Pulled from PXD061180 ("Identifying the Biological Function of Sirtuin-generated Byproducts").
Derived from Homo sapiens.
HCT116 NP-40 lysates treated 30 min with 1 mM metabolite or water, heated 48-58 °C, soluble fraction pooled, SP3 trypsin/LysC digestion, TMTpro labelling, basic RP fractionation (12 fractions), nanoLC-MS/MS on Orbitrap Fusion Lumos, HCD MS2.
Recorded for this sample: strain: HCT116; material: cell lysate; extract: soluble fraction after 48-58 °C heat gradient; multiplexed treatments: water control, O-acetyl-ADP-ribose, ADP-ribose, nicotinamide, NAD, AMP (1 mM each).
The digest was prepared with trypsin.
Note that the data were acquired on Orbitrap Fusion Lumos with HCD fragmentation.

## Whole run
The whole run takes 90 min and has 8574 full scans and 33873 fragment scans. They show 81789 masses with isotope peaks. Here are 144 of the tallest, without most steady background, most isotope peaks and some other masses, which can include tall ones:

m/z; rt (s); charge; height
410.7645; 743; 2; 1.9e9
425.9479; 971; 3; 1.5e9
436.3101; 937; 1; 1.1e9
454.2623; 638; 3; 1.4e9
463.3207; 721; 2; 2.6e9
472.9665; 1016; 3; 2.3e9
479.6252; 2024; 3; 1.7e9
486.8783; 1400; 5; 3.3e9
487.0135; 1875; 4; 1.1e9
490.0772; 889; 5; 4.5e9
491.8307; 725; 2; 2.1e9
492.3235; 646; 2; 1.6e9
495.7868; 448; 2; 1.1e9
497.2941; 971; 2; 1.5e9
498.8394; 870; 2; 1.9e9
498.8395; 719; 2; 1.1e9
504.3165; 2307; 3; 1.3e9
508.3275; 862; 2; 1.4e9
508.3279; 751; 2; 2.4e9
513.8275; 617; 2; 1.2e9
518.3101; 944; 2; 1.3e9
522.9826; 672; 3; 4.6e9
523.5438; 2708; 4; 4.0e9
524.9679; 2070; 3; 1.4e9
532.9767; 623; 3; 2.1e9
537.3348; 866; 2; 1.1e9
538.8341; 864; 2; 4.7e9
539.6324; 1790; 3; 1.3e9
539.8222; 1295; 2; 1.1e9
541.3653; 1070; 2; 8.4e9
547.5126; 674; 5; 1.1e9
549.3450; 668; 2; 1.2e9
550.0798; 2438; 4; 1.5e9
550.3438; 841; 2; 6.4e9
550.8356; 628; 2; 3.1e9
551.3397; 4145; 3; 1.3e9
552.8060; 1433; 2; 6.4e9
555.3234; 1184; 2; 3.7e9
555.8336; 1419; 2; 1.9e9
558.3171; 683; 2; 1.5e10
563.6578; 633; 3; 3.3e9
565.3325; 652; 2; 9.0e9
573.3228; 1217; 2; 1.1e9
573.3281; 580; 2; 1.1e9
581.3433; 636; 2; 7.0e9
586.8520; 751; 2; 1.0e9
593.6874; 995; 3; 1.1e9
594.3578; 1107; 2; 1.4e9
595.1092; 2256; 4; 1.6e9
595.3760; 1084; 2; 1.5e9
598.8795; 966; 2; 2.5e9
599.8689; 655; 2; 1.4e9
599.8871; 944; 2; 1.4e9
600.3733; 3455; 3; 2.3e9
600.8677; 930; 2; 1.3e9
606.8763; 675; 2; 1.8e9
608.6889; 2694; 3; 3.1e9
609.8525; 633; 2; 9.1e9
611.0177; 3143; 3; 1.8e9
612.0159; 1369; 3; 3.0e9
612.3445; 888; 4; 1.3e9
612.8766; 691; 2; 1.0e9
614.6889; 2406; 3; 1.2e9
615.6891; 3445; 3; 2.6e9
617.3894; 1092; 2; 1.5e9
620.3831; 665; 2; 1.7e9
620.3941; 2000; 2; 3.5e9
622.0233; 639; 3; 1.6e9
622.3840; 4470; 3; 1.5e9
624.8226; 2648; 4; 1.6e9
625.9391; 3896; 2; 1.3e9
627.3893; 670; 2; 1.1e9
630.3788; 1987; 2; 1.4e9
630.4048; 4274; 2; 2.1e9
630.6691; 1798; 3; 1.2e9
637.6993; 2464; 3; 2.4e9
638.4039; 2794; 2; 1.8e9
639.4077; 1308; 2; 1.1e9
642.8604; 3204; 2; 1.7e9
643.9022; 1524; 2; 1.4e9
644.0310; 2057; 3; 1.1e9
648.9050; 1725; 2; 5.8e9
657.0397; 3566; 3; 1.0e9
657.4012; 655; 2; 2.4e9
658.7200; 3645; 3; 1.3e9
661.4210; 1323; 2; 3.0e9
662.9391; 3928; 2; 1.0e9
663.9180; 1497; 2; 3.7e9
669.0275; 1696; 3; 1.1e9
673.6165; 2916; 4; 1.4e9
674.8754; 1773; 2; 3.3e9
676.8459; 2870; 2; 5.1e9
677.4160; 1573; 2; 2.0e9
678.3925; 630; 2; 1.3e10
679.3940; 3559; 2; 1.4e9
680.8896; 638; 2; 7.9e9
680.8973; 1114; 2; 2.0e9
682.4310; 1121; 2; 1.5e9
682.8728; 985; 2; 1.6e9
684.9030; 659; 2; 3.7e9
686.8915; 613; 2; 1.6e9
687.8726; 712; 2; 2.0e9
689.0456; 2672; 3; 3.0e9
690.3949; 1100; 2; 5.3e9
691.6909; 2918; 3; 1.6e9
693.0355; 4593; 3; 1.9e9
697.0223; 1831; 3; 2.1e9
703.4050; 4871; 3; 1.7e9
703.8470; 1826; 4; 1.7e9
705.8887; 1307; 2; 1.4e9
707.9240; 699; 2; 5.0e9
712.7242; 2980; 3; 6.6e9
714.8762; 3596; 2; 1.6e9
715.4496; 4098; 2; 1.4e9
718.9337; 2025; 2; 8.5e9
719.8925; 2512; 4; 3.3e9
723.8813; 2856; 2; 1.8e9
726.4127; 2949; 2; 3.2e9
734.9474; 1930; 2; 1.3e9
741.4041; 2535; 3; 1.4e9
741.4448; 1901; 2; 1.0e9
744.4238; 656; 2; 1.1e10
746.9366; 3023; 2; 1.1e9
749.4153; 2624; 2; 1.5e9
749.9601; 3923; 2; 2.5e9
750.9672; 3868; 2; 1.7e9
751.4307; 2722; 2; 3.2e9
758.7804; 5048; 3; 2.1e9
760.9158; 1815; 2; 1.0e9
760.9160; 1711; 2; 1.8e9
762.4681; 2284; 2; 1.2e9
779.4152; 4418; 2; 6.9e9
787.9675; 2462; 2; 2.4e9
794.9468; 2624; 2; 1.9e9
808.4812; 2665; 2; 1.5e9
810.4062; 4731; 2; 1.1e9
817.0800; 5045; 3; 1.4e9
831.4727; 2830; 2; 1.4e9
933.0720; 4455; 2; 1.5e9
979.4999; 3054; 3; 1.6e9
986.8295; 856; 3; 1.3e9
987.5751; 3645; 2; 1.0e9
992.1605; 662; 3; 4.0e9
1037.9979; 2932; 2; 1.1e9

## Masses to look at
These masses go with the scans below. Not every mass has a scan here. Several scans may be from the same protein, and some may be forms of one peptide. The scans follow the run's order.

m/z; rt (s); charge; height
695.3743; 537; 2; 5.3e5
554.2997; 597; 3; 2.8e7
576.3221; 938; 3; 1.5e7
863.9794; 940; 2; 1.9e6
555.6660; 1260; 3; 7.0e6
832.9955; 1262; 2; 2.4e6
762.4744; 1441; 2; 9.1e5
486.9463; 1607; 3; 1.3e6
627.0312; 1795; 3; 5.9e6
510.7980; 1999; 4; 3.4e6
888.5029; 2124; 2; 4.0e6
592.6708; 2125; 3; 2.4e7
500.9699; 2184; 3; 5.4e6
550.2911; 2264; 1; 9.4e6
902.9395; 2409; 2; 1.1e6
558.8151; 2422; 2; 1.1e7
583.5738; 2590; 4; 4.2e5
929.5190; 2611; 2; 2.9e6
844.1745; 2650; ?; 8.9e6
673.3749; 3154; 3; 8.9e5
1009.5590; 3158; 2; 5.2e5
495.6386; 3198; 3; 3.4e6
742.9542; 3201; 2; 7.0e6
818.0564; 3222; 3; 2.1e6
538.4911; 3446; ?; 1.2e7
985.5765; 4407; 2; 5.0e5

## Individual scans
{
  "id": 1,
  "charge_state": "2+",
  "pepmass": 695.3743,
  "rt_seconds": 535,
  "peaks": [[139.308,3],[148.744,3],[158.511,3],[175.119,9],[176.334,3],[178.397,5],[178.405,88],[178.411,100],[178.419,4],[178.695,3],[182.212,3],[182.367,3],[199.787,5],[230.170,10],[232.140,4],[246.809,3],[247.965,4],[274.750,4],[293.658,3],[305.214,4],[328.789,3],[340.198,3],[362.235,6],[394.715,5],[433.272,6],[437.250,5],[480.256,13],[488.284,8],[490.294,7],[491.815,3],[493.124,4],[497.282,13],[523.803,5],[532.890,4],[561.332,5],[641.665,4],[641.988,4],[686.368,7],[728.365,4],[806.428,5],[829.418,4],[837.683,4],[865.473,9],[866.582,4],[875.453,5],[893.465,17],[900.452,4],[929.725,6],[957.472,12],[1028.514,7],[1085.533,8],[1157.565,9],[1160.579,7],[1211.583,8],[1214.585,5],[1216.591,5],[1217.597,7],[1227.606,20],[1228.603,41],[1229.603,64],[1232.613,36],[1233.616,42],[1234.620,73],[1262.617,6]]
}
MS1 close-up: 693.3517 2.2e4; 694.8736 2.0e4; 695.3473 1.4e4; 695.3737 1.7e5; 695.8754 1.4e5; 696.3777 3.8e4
Labelled peaks:
175.119	y1 +R
232.140	y2 +G
497.282	y5 +PPA
728.365	y8 +SGS
829.418	y9 +T
900.452	y10 +A
957.472	y11 +G
1028.514	y12 +A
362.235	b1 +(tmtpro)-G
433.272	b2 +A
490.294	b3 +G
561.332	b4 +A
806.428	b7 +TSG
893.465	b8 +S
480.256	y5-NH3
875.453	b8-H2O
865.473	a8
686.368	parent-H2O++
305.214	whole tag
Peptide call: (tmtpro)-GAGATSGSPPAGR, very high, 99%
Protein: Methylated-DNA--protein-cysteine methyltransferase (MGMT, P16455)

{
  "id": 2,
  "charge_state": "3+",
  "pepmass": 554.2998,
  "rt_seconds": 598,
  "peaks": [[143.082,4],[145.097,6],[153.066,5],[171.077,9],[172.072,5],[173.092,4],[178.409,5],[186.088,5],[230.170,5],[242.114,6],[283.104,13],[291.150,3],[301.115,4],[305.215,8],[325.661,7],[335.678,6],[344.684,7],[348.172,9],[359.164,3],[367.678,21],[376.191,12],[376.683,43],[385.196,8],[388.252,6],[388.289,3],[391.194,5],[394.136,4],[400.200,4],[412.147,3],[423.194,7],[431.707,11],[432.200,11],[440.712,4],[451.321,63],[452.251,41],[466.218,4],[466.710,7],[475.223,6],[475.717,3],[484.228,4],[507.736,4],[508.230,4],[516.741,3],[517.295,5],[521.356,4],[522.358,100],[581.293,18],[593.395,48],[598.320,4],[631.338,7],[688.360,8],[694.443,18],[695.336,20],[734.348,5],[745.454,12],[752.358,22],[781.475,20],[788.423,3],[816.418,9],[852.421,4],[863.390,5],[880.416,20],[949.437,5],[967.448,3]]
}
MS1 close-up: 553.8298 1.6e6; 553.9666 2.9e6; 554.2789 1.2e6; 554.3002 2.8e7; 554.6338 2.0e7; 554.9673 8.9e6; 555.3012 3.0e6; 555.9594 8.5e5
Labelled peaks:
451.321	y1 +K(tmtpro)
522.358	y2 +A
593.395	y3 +A
694.443	y4 +T
781.475	y5 +S
452.251	b1 +(tmtpro)-M(ox)
581.293	b2 +E
695.336	b3 +N
752.358	b4 +G
880.416	b5 +Q
967.448	b6 +S
517.295	b2-CH4SO
631.338	b3-CH4SO
688.360	b4-CH4SO
734.348	b4-H2O
816.418	b5-CH4SO
863.390	b5-NH3
949.437	b6-H2O
852.421	a5
143.082	internal AA
145.097	internal TA-CO
172.072	internal NG
173.092	internal TA
186.088	internal GQ
283.104	internal ENG-H2O
301.115	internal ENG
305.215	whole tag
Peptide call: (tmtpro)-M(ox)ENGQSTAAK(tmtpro), very high, 99%
Protein: Poly(U)-binding-splicing factor PUF60 (PUF60, Q9UHX1)

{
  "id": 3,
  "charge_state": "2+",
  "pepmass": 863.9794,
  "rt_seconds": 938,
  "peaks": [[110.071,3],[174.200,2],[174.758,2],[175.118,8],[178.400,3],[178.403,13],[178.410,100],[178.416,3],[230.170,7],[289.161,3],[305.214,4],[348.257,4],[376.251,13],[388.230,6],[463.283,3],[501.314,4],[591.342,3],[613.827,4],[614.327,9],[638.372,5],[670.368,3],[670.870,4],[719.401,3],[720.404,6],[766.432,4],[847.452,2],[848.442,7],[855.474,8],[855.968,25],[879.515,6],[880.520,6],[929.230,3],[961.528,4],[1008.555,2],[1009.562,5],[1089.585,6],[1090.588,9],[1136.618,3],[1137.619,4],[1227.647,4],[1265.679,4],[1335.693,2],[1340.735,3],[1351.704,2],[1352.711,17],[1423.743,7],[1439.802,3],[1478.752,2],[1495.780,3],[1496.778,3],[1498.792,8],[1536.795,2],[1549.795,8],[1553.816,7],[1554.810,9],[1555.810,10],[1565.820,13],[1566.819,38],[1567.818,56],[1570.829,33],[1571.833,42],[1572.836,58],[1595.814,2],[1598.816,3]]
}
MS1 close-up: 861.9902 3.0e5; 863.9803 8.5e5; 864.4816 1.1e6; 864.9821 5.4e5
Labelled peaks:
175.118	y1 +R
289.161	y2 +N
388.230	y3 +V
501.314	y4 +I
638.372	y5 +H
766.432	y6 +Q
879.515	y7 +I
1008.555	y8 +E
1136.618	y9 +Q
1351.704	y11 +SQ
376.251	b1 +(tmtpro)-A
463.283	b2 +S
591.342	b3 +Q
719.401	b4 +Q
848.442	b5 +E
961.528	b6 +I
1089.585	b7 +Q
613.827	b8++ +H
670.368	b9++ +I
348.257	a1
855.474	parent-NH3++
110.071	Imm-H
305.214	whole tag
670.870	b9++ isotope
880.520	y7 isotope
Peptide call: (tmtpro)-ASQQEIQHIVNR, very high, 99%
Protein: CCR4-NOT transcription complex subunit 1 (CNOT1, A5YKK6)

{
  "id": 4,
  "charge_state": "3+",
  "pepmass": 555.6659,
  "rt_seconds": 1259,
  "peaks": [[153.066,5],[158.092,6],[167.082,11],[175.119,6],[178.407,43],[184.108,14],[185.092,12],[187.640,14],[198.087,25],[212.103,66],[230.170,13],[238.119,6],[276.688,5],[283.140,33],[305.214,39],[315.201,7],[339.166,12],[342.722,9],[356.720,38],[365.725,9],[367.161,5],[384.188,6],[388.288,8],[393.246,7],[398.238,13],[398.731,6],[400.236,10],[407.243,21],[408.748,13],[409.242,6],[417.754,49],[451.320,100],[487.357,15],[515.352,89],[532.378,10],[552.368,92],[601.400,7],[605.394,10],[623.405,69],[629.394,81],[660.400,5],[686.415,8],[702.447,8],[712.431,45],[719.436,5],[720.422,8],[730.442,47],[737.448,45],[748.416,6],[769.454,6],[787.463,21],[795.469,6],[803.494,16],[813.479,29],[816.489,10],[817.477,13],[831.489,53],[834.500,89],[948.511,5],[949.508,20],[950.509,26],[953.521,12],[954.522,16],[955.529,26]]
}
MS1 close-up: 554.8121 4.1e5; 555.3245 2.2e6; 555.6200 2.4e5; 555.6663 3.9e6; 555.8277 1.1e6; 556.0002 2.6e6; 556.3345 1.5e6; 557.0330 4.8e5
Labelled peaks:
451.320	y1 +K(tmtpro)
552.368	y2 +T
276.688	y2++
623.405	y3 +A
737.448	y4 +N
834.500	y5 +P
417.754	y5++
515.352	b2 +(tmtpro)-PL
629.394	b3 +N
730.442	b4 +T
831.489	b5 +T
605.394	y3-H2O
719.436	y4-H2O
720.422	y4-NH3
816.489	y5-H2O
817.477	y5-NH3
408.748	y5-H2O++
409.242	y5-NH3++
712.431	b4-H2O
813.479	b5-H2O
487.357	a2
601.400	a3
702.447	a4
803.494	a5
184.108	internal PN-CO
212.103	internal PN
283.140	internal PNA
384.188	internal TPNA
305.214	whole tag
Peptide call: (tmtpro)-PLNTTPNATK(tmtpro), very high, 99%
Protein: Serine/threonine-protein phosphatase 1 regulatory subunit 10 (PPP1R10, Q96QC0)

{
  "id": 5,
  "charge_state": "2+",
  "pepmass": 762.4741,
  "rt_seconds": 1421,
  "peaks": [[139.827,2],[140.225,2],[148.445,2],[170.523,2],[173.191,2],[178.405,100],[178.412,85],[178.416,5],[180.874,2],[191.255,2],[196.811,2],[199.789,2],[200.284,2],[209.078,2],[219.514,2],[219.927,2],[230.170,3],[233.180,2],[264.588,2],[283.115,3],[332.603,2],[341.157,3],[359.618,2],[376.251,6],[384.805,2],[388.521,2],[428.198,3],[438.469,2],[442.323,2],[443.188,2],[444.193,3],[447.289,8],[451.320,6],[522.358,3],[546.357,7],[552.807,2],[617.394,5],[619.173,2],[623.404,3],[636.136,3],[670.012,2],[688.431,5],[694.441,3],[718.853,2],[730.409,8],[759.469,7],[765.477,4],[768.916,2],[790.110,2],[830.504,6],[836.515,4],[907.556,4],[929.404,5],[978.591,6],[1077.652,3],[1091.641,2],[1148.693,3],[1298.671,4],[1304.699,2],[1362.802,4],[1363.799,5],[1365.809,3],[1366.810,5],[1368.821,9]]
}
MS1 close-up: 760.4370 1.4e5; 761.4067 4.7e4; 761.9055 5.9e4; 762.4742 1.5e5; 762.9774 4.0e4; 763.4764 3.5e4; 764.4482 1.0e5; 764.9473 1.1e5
Labelled peaks:
451.320	y1 +K(tmtpro)
522.358	y2 +A
623.404	y3 +T
694.441	y4 +A
765.477	y5 +A
836.515	y6 +A
907.556	y7 +A
978.591	y8 +A
1077.652	y9 +V
1148.693	y10 +A
376.251	b1 +(tmtpro)-A
447.289	b2 +A
546.357	b3 +V
617.394	b4 +A
688.431	b5 +A
759.469	b6 +A
830.504	b7 +A
Peptide call: (tmtpro)-AAVAAAAATAK(tmtpro), very high, 99%
Protein: Poly(U)-binding-splicing factor PUF60 (PUF60, Q9UHX1)

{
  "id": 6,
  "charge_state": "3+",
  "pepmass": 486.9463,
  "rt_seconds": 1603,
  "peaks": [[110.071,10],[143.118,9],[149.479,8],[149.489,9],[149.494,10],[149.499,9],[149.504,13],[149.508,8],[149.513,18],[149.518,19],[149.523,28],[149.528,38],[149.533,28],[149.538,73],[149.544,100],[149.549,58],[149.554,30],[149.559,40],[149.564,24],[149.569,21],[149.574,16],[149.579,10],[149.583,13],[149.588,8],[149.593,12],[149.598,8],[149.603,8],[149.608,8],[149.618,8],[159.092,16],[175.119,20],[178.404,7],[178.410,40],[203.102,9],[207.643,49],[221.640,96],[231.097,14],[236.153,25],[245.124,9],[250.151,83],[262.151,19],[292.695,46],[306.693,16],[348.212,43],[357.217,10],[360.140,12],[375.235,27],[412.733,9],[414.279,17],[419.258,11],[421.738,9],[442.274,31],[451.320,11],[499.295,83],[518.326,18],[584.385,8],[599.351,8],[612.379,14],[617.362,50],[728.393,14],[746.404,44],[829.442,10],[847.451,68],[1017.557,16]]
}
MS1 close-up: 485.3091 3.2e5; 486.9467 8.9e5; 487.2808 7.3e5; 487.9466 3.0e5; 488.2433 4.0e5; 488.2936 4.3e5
Labelled peaks:
175.119	y1 +R
262.151	y2 +S
375.235	y3 +L
617.362	y5 +EL
746.404	y6 +E
847.451	y7 +T
1017.557	y9 +GL
442.274	b1 +(tmtpro)-H
221.640	b1++
499.295	b2 +G
250.151	b2++
612.379	b3 +L
306.693	b3++
357.217	b4++ +T
421.738	b5++ +E
245.124	y2-NH3
728.393	y6-H2O
829.442	y7-H2O
348.212	b4-H2O++
412.733	b5-H2O++
414.279	a1
584.385	a3
203.102	internal TE-CO
231.097	internal TE
360.140	internal TEE
110.071	Imm-H
Peptide call: (tmtpro)-HGLTEELLSR, very high, 99%
Protein: E3 ubiquitin-protein ligase HECTD1 (HECTD1, Q9ULT8)

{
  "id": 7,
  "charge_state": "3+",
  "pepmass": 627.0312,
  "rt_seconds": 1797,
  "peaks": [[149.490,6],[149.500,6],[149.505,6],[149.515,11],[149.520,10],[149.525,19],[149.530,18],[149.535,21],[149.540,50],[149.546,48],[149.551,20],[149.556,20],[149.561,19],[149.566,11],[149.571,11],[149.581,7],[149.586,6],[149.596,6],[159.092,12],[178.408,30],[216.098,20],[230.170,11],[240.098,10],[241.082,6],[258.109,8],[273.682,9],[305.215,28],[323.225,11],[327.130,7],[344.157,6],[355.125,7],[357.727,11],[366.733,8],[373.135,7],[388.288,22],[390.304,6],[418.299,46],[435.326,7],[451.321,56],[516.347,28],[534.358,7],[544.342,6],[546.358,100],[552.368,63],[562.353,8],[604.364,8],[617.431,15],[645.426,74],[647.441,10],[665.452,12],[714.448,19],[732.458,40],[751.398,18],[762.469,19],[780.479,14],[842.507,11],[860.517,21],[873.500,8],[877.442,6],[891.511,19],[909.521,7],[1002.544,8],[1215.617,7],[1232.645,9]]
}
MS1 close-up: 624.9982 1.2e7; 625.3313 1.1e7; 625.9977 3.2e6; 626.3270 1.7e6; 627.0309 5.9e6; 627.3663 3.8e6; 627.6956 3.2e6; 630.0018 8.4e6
Labelled peaks: no ion series assigned
Peptide call: unidentified

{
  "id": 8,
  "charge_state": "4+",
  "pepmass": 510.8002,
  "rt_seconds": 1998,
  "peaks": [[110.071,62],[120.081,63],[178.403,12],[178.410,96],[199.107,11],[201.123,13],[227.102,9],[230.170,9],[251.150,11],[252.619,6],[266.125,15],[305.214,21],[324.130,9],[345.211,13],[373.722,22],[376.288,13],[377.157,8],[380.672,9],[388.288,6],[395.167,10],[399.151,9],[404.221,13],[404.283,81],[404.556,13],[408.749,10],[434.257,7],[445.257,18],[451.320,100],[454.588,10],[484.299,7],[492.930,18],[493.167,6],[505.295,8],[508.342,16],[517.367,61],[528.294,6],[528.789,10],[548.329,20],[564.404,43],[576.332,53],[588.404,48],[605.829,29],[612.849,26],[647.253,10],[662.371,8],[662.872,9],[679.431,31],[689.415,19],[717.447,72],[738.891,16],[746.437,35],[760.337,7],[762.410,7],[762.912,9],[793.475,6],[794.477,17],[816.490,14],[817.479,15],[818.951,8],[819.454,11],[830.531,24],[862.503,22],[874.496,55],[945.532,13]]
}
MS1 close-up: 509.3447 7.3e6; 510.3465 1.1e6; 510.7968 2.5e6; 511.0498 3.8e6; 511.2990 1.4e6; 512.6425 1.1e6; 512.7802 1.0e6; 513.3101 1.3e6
Labelled peaks:
451.320	y1 +K(tmtpro)
564.404	y2 +L
679.431	y3 +D
816.490	y4 +H
408.749	y4++
945.532	y5 +E
605.829	y7++ +HQ
404.221	y7+++
662.371	y8++ +L
762.410	y10++ +AE
818.951	y11++ +L
404.283	b1 +(tmtpro)-V
517.367	b2 +L
588.404	b3 +A
717.447	b4 +E
830.531	b5 +L
484.299	b6++ +H
548.329	b7++ +Q
612.849	b8++ +E
454.588	b9+++ +H
738.891	b10++ +D
492.930	b10+++
528.294	y6-H2O++
528.789	y6-NH3++
376.288	a1
251.150	internal LH
266.125	internal HQ
377.157	internal HQE-H2O
395.167	internal HQE
110.071	Imm-H
305.214	whole tag
404.556	y7+++ isotope
662.872	y8++ isotope
762.912	y10++ isotope
819.454	y11++ isotope
Peptide call: (tmtpro)-VLAELHQEHDLK(tmtpro), very high, 99%
Protein: CCR4-NOT transcription complex subunit 1 (CNOT1, A5YKK6)

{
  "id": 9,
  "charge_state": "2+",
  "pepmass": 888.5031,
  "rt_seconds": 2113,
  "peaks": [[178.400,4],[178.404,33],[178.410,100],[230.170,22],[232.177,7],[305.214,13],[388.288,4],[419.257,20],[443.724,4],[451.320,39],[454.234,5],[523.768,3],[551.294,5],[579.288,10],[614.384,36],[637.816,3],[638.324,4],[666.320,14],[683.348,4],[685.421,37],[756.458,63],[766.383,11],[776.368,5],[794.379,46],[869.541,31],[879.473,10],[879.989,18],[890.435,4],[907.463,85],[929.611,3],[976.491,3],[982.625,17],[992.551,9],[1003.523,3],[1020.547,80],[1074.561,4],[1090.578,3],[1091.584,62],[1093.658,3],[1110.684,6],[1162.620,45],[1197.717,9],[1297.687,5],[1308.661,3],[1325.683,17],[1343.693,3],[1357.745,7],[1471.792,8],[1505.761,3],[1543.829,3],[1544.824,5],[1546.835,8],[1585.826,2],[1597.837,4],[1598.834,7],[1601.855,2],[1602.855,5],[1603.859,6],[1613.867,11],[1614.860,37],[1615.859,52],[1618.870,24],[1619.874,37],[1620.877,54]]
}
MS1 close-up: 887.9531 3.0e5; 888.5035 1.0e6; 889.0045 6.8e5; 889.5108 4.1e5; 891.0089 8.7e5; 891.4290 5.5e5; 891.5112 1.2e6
Labelled peaks:
451.320	y1 +K(tmtpro)
614.384	y2 +Y
685.421	y3 +A
756.458	y4 +A
869.541	y5 +I
982.625	y6 +L
1110.684	y7 +Q
1197.717	y8 +S
1357.745	y9 +C(cam)
419.257	b1 +(tmtpro)-N
579.288	b2 +C(cam)
666.320	b3 +S
794.379	b4 +Q
907.463	b5 +L
1020.547	b6 +I
1091.584	b7 +A
1162.620	b8 +A
1325.683	b9 +Y
1093.658	y7-NH3
776.368	b4-H2O
890.435	b5-NH3
1003.523	b6-NH3
1074.561	b7-NH3
1308.661	b9-NH3
551.294	a2
638.324	a3
766.383	a4
879.473	a5
992.551	a6
1297.687	a9
879.989	parent-NH3++
305.214	whole tag
Peptide call: (tmtpro)-NC(cam)SQLIAAYK(tmtpro), very high, 99%
Protein: E3 ubiquitin-protein ligase HECTD1 (HECTD1, Q9ULT8)

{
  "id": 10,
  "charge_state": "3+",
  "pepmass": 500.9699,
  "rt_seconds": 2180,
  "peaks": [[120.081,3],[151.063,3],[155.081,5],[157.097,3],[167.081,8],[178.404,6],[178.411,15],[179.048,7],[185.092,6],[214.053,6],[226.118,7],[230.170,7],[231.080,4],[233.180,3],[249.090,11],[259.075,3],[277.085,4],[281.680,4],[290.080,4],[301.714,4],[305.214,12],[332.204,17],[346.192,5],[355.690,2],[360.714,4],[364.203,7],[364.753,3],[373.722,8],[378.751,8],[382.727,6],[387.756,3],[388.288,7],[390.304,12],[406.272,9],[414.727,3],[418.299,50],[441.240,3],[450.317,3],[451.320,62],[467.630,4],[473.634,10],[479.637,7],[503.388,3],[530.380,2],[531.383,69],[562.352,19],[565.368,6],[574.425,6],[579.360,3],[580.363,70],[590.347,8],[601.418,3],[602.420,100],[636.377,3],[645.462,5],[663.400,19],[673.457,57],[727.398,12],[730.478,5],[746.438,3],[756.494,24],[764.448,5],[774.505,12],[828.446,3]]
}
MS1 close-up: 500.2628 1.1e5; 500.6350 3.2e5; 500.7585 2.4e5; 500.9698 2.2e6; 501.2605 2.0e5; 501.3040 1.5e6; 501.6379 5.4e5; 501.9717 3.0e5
Labelled peaks:
451.320	y1 +K(tmtpro)
580.363	y2 +E
727.398	y3 +M(ox)
364.203	y3++
828.446	y4 +T
414.727	y4++
418.299	b1 +(tmtpro)-L
531.383	b2 +L
602.420	b3 +A
673.457	b4 +A
774.505	b5 +T
562.352	y2-H2O
281.680	y2-H2O++
663.400	y3-CH4SO
332.204	y3-CH4SO++
355.690	y3-NH3++
764.448	y4-CH4SO
382.727	y4-CH4SO++
441.240	y5-H2O++
756.494	b5-H2O
390.304	a1
503.388	a2
574.425	a3
645.462	a4
479.637	parent-CH4SO+++
231.080	internal TM(ox)-H2O
249.090	internal TM(ox)
259.075	internal M(ox)E-H2O
277.085	internal M(ox)E
305.214	whole tag
Peptide call: (tmtpro)-LLAATM(ox)EK(tmtpro), very high, 99%
Protein: E3 ubiquitin-protein ligase HECTD1 (HECTD1, Q9ULT8)

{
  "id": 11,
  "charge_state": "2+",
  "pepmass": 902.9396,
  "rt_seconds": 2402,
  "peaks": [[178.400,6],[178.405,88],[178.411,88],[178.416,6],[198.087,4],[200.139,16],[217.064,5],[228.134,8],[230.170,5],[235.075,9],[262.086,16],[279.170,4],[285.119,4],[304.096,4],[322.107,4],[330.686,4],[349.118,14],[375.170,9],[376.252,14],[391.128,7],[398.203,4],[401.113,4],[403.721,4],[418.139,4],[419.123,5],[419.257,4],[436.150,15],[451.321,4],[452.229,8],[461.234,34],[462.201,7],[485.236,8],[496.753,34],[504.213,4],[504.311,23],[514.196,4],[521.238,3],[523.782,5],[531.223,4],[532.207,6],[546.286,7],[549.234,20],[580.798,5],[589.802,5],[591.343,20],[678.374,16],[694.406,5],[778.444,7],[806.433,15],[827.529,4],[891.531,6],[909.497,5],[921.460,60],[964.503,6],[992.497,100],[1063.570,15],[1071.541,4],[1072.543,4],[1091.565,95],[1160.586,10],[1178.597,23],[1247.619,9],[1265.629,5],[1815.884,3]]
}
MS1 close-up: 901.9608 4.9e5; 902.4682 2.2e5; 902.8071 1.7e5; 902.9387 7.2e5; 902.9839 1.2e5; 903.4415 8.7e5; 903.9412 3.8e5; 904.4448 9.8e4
Labelled peaks:
279.170	y2 +LF
376.252	b1 +(tmtpro)-A
504.311	b2 +Q
591.343	b3 +S
678.374	b4 +S
806.433	b5 +Q
921.460	b6 +D
992.497	b7 +A
1091.565	b8 +V
1178.597	b9 +S
1265.629	b10 +S
1160.586	b9-H2O
1247.619	b10-H2O
964.503	a7
1063.570	a8
200.139	internal NL-CO
217.064	internal SM(ox)-H2O
228.134	internal NL
235.075	internal SM(ox)
262.086	internal M(ox)N
304.096	internal SSM(ox)-H2O
322.107	internal SSM(ox)
349.118	internal SM(ox)N
375.170	internal M(ox)NL
436.150	internal SSM(ox)N
462.201	internal SM(ox)NL
Peptide call: (tmtpro)-AQSSQDAVSSM(ox)NLF, very high, 99%
Protein: Poly(U)-binding-splicing factor PUF60 (PUF60, Q9UHX1)

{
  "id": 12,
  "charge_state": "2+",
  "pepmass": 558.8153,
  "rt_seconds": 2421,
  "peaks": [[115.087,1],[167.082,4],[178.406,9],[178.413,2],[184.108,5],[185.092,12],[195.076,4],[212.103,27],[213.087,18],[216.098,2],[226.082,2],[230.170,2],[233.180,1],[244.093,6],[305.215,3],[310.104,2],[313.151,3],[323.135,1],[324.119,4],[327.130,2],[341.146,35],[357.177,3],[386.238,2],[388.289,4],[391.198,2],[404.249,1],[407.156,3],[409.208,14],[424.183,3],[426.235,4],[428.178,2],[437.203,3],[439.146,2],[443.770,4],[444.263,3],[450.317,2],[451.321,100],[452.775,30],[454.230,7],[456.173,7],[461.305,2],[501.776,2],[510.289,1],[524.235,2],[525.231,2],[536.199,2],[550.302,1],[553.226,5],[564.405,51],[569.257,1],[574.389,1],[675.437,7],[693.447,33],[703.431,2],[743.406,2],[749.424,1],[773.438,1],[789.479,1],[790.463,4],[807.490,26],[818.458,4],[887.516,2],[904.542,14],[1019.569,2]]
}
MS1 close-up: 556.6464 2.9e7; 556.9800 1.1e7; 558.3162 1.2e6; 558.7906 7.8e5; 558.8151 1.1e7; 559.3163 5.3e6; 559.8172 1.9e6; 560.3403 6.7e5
Labelled peaks:
451.321	y1 +K(tmtpro)
244.093	b3 +(ac)-GSG
341.146	b4 +P
454.230	b5 +I
569.257	b6 +D
226.082	b3-H2O
323.135	b4-H2O
216.098	a3
313.151	a4
426.235	a5
550.302	parent-NH3++
305.215	whole tag
Peptide call: (ac)-GSGPIDPK(tmtpro), high, 95%
Protein: Serine/threonine-protein phosphatase 1 regulatory subunit 10 (PPP1R10, Q96QC0)

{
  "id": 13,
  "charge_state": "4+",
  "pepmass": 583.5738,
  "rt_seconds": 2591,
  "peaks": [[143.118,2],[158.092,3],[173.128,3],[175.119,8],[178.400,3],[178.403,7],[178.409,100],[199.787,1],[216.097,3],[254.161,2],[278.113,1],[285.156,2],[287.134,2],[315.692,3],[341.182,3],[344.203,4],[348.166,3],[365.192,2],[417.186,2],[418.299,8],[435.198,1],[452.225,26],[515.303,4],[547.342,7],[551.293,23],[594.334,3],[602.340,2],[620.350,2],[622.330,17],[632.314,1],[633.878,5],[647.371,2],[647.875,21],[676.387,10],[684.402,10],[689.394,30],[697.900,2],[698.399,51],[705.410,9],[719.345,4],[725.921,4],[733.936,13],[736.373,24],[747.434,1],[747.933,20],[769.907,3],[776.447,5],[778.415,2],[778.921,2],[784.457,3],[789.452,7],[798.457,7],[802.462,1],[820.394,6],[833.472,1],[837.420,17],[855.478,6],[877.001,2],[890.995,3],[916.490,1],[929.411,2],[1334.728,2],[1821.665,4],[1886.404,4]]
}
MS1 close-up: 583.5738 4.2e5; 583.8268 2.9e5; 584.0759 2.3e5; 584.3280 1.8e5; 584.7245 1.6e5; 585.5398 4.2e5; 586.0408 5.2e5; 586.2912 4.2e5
Labelled peaks:
175.119	y1 +R
365.192	y2 +W(kyn)
452.225	y3 +S
551.293	y4 +V
622.330	y5 +A
736.373	y6 +N
837.420	y7 +T
778.415	y14++
418.299	b1 +(tmtpro)-L
547.342	b2 +E
705.410	b4 +TG
776.447	b5 +A
515.303	b7++ +PR
647.875	b10++ +PPA
698.399	b11++ +T
747.933	b12++ +V
798.457	b13++ +T
855.478	b14++ +N
890.995	b15++ +A
158.092	y1-NH3
348.166	y2-NH3
435.198	y3-NH3
719.345	y6-NH3
820.394	y7-NH3
769.907	y14-NH3++
689.394	b11-H2O++
789.452	b13-H2O++
216.097	internal TN
254.161	internal PR
278.113	internal SW(kyn)
285.156	internal NAV
287.134	internal TNA
620.350	internal PRPPAT
778.921	y14++ isotope
Peptide call: (tmtpro)-LETGAPRPPATVTNAVSW(kyn)R, high, 90%
Protein: AP-1 complex subunit mu-1 (AP1M1, Q9BXS5)

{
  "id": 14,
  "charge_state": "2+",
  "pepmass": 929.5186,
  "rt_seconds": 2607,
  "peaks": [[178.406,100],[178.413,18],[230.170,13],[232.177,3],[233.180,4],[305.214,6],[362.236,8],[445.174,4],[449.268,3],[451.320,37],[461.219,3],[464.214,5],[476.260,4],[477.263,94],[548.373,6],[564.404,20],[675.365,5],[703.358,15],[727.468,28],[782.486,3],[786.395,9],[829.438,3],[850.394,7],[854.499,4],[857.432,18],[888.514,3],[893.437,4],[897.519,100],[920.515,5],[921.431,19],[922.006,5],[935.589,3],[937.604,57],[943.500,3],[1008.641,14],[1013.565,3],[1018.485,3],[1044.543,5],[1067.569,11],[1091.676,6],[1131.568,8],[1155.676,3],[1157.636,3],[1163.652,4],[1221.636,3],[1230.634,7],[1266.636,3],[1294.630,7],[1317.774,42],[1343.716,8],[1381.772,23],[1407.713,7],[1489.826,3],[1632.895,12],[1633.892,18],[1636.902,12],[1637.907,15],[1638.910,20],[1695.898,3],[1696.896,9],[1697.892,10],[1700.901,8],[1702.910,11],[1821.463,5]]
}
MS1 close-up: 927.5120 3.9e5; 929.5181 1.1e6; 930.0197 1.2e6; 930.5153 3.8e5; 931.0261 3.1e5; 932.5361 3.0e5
Labelled peaks:
451.320	y1 +K(tmtpro)
564.404	y2 +L
727.468	y3 +Y
937.604	y5 +PI
1008.641	y6 +A
1155.676	y7 +M(ox)
1381.772	y9 +PE
362.236	b1 +(tmtpro)-G
477.263	b2 +D
703.358	b4 +PE
850.394	b5 +M(ox)
921.431	b6 +A
1018.485	b7 +P
1131.568	b8 +I
1294.630	b9 +Y
1407.713	b10 +L
1091.676	y7-CH4SO
1317.774	y9-CH4SO
786.395	b5-CH4SO
857.432	b6-CH4SO
1067.569	b8-CH4SO
1230.634	b9-CH4SO
1343.716	b10-CH4SO
449.268	a2
675.365	a4
893.437	a6
1266.636	a9
897.519	parent-CH4SO++
920.515	parent-H2O++
445.174	internal PEM(ox)A
305.214	whole tag
Peptide call: (tmtpro)-GDPEM(ox)APIYLK(tmtpro), very high, 99%
Protein: E3 ubiquitin-protein ligase HECTD1 (HECTD1, Q9ULT8)

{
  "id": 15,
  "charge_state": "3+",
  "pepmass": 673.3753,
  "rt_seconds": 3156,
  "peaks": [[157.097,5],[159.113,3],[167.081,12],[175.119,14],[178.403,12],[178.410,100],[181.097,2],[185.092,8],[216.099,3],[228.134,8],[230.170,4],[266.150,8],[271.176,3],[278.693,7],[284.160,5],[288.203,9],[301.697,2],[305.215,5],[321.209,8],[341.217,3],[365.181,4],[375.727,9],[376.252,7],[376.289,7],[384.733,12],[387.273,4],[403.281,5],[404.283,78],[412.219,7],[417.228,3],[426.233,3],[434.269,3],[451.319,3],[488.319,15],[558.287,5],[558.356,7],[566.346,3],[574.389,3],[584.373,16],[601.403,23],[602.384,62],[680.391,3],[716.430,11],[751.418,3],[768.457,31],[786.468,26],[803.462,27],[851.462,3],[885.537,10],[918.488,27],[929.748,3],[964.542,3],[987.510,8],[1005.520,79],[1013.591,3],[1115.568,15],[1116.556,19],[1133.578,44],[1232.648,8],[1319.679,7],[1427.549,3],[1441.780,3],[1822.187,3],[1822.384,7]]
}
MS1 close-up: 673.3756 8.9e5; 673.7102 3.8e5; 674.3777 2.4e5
Labelled peaks:
175.119	y1 +R
288.203	y2 +L
387.273	y3 +V
488.319	y4 +T
601.403	y5 +I
716.430	y6 +D
803.462	y7 +S
918.488	y8 +D
1005.520	y9 +S
1133.578	y10 +Q
1232.648	y11 +V
1319.679	y12 +S
404.283	b1 +(tmtpro)-V
602.384	b3 +PT
786.468	b5 +PS
885.537	b6 +V
1013.591	b7 +Q
271.176	y2-NH3
987.510	y9-H2O
1115.568	y10-H2O
1116.556	y10-NH3
558.287	y10-H2O++
584.373	b3-H2O
768.457	b5-H2O
376.289	a1
574.389	a3
157.097	internal PS-CO
167.081	internal PS-H2O
185.092	internal PS
216.099	internal QS
228.134	internal VQ
266.150	internal PSV-H2O
284.160	internal PSV
412.219	internal PSVQ
305.215	whole tag
Peptide call: (tmtpro)-VPTPSVQSDSDITVLR, very high, 99%
Protein: N-acetylaspartylglutamate synthase A (RIMKLA, Q8IXN7)

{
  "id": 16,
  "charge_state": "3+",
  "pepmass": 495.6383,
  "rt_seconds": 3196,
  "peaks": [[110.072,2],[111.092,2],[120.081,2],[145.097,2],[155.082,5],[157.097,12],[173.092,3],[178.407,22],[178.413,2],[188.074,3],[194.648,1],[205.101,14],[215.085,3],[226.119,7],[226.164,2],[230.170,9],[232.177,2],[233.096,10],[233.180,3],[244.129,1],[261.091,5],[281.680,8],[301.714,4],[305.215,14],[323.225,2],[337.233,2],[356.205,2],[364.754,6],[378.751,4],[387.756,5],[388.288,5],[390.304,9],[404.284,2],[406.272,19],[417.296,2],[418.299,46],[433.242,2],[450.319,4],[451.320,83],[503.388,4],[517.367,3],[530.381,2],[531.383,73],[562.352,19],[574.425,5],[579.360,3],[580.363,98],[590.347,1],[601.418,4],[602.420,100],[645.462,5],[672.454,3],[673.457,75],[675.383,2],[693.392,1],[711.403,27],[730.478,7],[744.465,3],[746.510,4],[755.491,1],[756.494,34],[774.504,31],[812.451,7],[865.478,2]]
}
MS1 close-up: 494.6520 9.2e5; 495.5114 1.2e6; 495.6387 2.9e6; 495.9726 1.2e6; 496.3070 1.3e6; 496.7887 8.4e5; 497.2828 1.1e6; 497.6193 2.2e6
Compared with scan 10, this peptide measures about 15.99 Da lighter. Shared peaks include that scan's b1, b2, b3, b4, b5, y1 and y2. Shifted by that mass, divided by the ion's charge: that scan's y3 to 711.403, y3++ to 356.205, y4 to 812.451.
Labelled peaks:
451.320	y1 +K(tmtpro)
226.164	y1++
580.363	y2 +E
711.403	y3 +M
356.205	y3++
812.451	y4 +T
418.299	b1 +(tmtpro)-L
531.383	b2 +L
602.420	b3 +A
673.457	b4 +A
774.504	b5 +T
562.352	y2-H2O
281.680	y2-H2O++
693.392	y3-H2O
865.478	y5-H2O
433.242	y5-H2O++
756.494	b5-H2O
390.304	a1
503.388	a2
574.425	a3
645.462	a4
746.510	a5
145.097	internal AT-CO
155.082	internal AT-H2O
173.092	internal AT
205.101	internal TM-CO
215.085	internal TM-H2O
226.119	internal AAT-H2O
233.096	internal TM
244.129	internal AAT
261.091	internal ME
305.215	whole tag
Peptide call: (tmtpro)-LLAATMEK(tmtpro), very high, 99%
Protein: E3 ubiquitin-protein ligase HECTD1 (HECTD1, Q9ULT8)

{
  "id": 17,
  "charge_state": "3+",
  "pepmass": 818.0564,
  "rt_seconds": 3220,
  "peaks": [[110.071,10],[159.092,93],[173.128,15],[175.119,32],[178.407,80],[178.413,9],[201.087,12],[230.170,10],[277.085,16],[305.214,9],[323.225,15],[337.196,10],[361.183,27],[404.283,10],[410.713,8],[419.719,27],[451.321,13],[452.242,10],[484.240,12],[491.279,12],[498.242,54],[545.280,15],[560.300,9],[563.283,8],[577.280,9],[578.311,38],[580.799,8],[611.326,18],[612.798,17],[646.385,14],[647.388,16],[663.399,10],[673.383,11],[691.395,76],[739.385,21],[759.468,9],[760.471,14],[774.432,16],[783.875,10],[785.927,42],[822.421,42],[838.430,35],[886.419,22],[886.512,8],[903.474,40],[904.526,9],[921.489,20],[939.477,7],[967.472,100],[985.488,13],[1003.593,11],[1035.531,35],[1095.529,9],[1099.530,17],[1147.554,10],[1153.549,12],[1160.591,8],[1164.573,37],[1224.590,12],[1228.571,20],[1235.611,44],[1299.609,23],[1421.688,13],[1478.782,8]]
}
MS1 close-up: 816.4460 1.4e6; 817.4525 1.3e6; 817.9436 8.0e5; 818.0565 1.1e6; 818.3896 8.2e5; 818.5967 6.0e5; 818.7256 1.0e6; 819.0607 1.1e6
Labelled peaks:
175.119	y1 +R
361.183	y3 +AD
498.242	y4 +H
611.326	y5 +I
739.385	y6 +Q
886.419	y7 +M(ox)
985.488	y8 +V
1099.530	y9 +N
1228.571	y10 +E
1299.609	y11 +A
491.279	b2 +(tmtpro)-GE
578.311	b3 +S
691.395	b4 +L
838.430	b5 +M(ox)
967.472	b6 +E
1153.549	b7 +W
1224.590	b8 +A
822.421	y7-CH4SO
921.489	y8-CH4SO
484.240	y8-H2O++
1035.531	y9-CH4SO
1164.573	y10-CH4SO
1235.611	y11-CH4SO
1421.688	y12-CH4SO
560.300	b3-H2O
673.383	b4-H2O
774.432	b5-CH4SO
903.474	b6-CH4SO
1160.591	b8-CH4SO
663.399	a4
939.477	a6
201.087	internal AE
277.085	internal M(ox)E
110.071	Imm-H
159.092	Imm-W
305.214	whole tag
Peptide call: (tmtpro)-GESLM(ox)EWAENVM(ox)QIHADR, very high, 99%
Protein: E3 ubiquitin-protein ligase HECTD1 (HECTD1, Q9ULT8)

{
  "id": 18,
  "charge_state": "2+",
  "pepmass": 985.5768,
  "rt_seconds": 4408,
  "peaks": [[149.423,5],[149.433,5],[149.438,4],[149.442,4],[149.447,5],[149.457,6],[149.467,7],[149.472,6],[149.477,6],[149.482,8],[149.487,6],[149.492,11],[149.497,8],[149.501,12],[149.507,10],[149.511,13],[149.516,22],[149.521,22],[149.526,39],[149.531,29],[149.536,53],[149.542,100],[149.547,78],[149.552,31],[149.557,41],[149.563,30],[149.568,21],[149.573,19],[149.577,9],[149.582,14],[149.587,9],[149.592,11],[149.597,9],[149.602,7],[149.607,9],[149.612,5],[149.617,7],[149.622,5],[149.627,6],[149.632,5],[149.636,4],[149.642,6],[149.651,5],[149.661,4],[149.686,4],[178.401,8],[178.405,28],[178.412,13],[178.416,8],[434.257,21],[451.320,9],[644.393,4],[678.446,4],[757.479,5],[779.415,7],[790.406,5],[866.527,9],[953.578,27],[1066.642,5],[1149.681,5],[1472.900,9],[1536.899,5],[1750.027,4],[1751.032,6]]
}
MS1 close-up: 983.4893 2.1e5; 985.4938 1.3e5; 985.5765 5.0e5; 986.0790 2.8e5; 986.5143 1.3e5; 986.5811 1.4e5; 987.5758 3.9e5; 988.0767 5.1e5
Labelled peaks:
451.320	y1 +K(tmtpro)
678.446	y3 +NL
866.527	y5 +ST
1066.642	y7 +SI
1536.899	y11
434.257	b1 +(tmtpro)-E
644.393	b3 +PL
757.479	b4 +L
1149.681	y8-CH4SO
1472.900	y11-CH4SO
953.578	parent-CH4SO++
Peptide call: (tmtpro)-EPLLM(ox)SISTNLK(tmtpro), high, 90%
Protein: CCR4-NOT transcription complex subunit 1 (CNOT1, A5YKK6)

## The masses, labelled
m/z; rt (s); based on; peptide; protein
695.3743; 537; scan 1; (tmtpro)-GAGATSGSPPAGR; MGMT
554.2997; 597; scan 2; (tmtpro)-M(ox)ENGQSTAAK(tmtpro); PUF60
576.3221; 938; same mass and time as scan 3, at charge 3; (tmtpro)-ASQQEIQHIVNR; CNOT1
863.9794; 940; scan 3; (tmtpro)-ASQQEIQHIVNR; CNOT1
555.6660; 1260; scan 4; (tmtpro)-PLNTTPNATK(tmtpro); PPP1R10
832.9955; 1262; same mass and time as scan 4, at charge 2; (tmtpro)-PLNTTPNATK(tmtpro); PPP1R10
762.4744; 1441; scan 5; (tmtpro)-AAVAAAAATAK(tmtpro); PUF60
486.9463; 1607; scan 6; (tmtpro)-HGLTEELLSR; HECTD1
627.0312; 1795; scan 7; unlabelled; -
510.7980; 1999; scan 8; (tmtpro)-VLAELHQEHDLK(tmtpro); CNOT1
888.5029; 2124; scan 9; (tmtpro)-NC(cam)SQLIAAYK(tmtpro); HECTD1
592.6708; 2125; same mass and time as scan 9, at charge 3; (tmtpro)-NC(cam)SQLIAAYK(tmtpro); HECTD1
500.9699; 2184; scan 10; (tmtpro)-LLAATM(ox)EK(tmtpro); HECTD1
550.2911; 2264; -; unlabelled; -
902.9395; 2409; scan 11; (tmtpro)-AQSSQDAVSSM(ox)NLF; PUF60
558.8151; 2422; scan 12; (ac)-GSGPIDPK(tmtpro); PPP1R10
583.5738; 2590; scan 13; (tmtpro)-LETGAPRPPATVTNAVSW(kyn)R; AP1M1
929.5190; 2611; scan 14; (tmtpro)-GDPEM(ox)APIYLK(tmtpro); HECTD1
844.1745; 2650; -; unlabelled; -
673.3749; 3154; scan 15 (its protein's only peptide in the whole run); (tmtpro)-VPTPSVQSDSDITVLR; RIMKLA (rests on one peptide)
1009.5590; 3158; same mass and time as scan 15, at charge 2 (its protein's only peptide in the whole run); (tmtpro)-VPTPSVQSDSDITVLR; RIMKLA (rests on one peptide)
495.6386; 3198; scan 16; (tmtpro)-LLAATMEK(tmtpro); HECTD1
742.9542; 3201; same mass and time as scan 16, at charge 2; (tmtpro)-LLAATMEK(tmtpro); HECTD1
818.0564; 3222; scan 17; (tmtpro)-GESLM(ox)EWAENVM(ox)QIHADR; HECTD1
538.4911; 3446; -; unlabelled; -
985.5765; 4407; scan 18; (tmtpro)-EPLLM(ox)SISTNLK(tmtpro); CNOT1

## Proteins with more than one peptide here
- Scans 2, 5 and 11: 3 peptides of Poly(U)-binding-splicing factor PUF60 (PUF60, Q9UHX1). These scans cover residues 44-53, 277-290 and 322-332 of its 559 residues.
- Scans 3, 8 and 18: 3 peptides of CCR4-NOT transcription complex subunit 1 (CNOT1, A5YKK6). These scans cover residues 27-38, 1265-1276 and 1459-1470 of its 2376 residues.
- Scans 4 and 12: 2 peptides of Serine/threonine-protein phosphatase 1 regulatory subunit 10 (PPP1R10, Q96QC0). These scans cover residues 2-9 and 265-274 of its 940 residues.
- Scans 6, 9, 10, 14, 16 and 17: 5 peptides of E3 ubiquitin-protein ligase HECTD1 (HECTD1, Q9ULT8). These scans cover residues 230-239, 512-522, 1943-1952, 2138-2155 and 2598-2605 of its 2610 residues.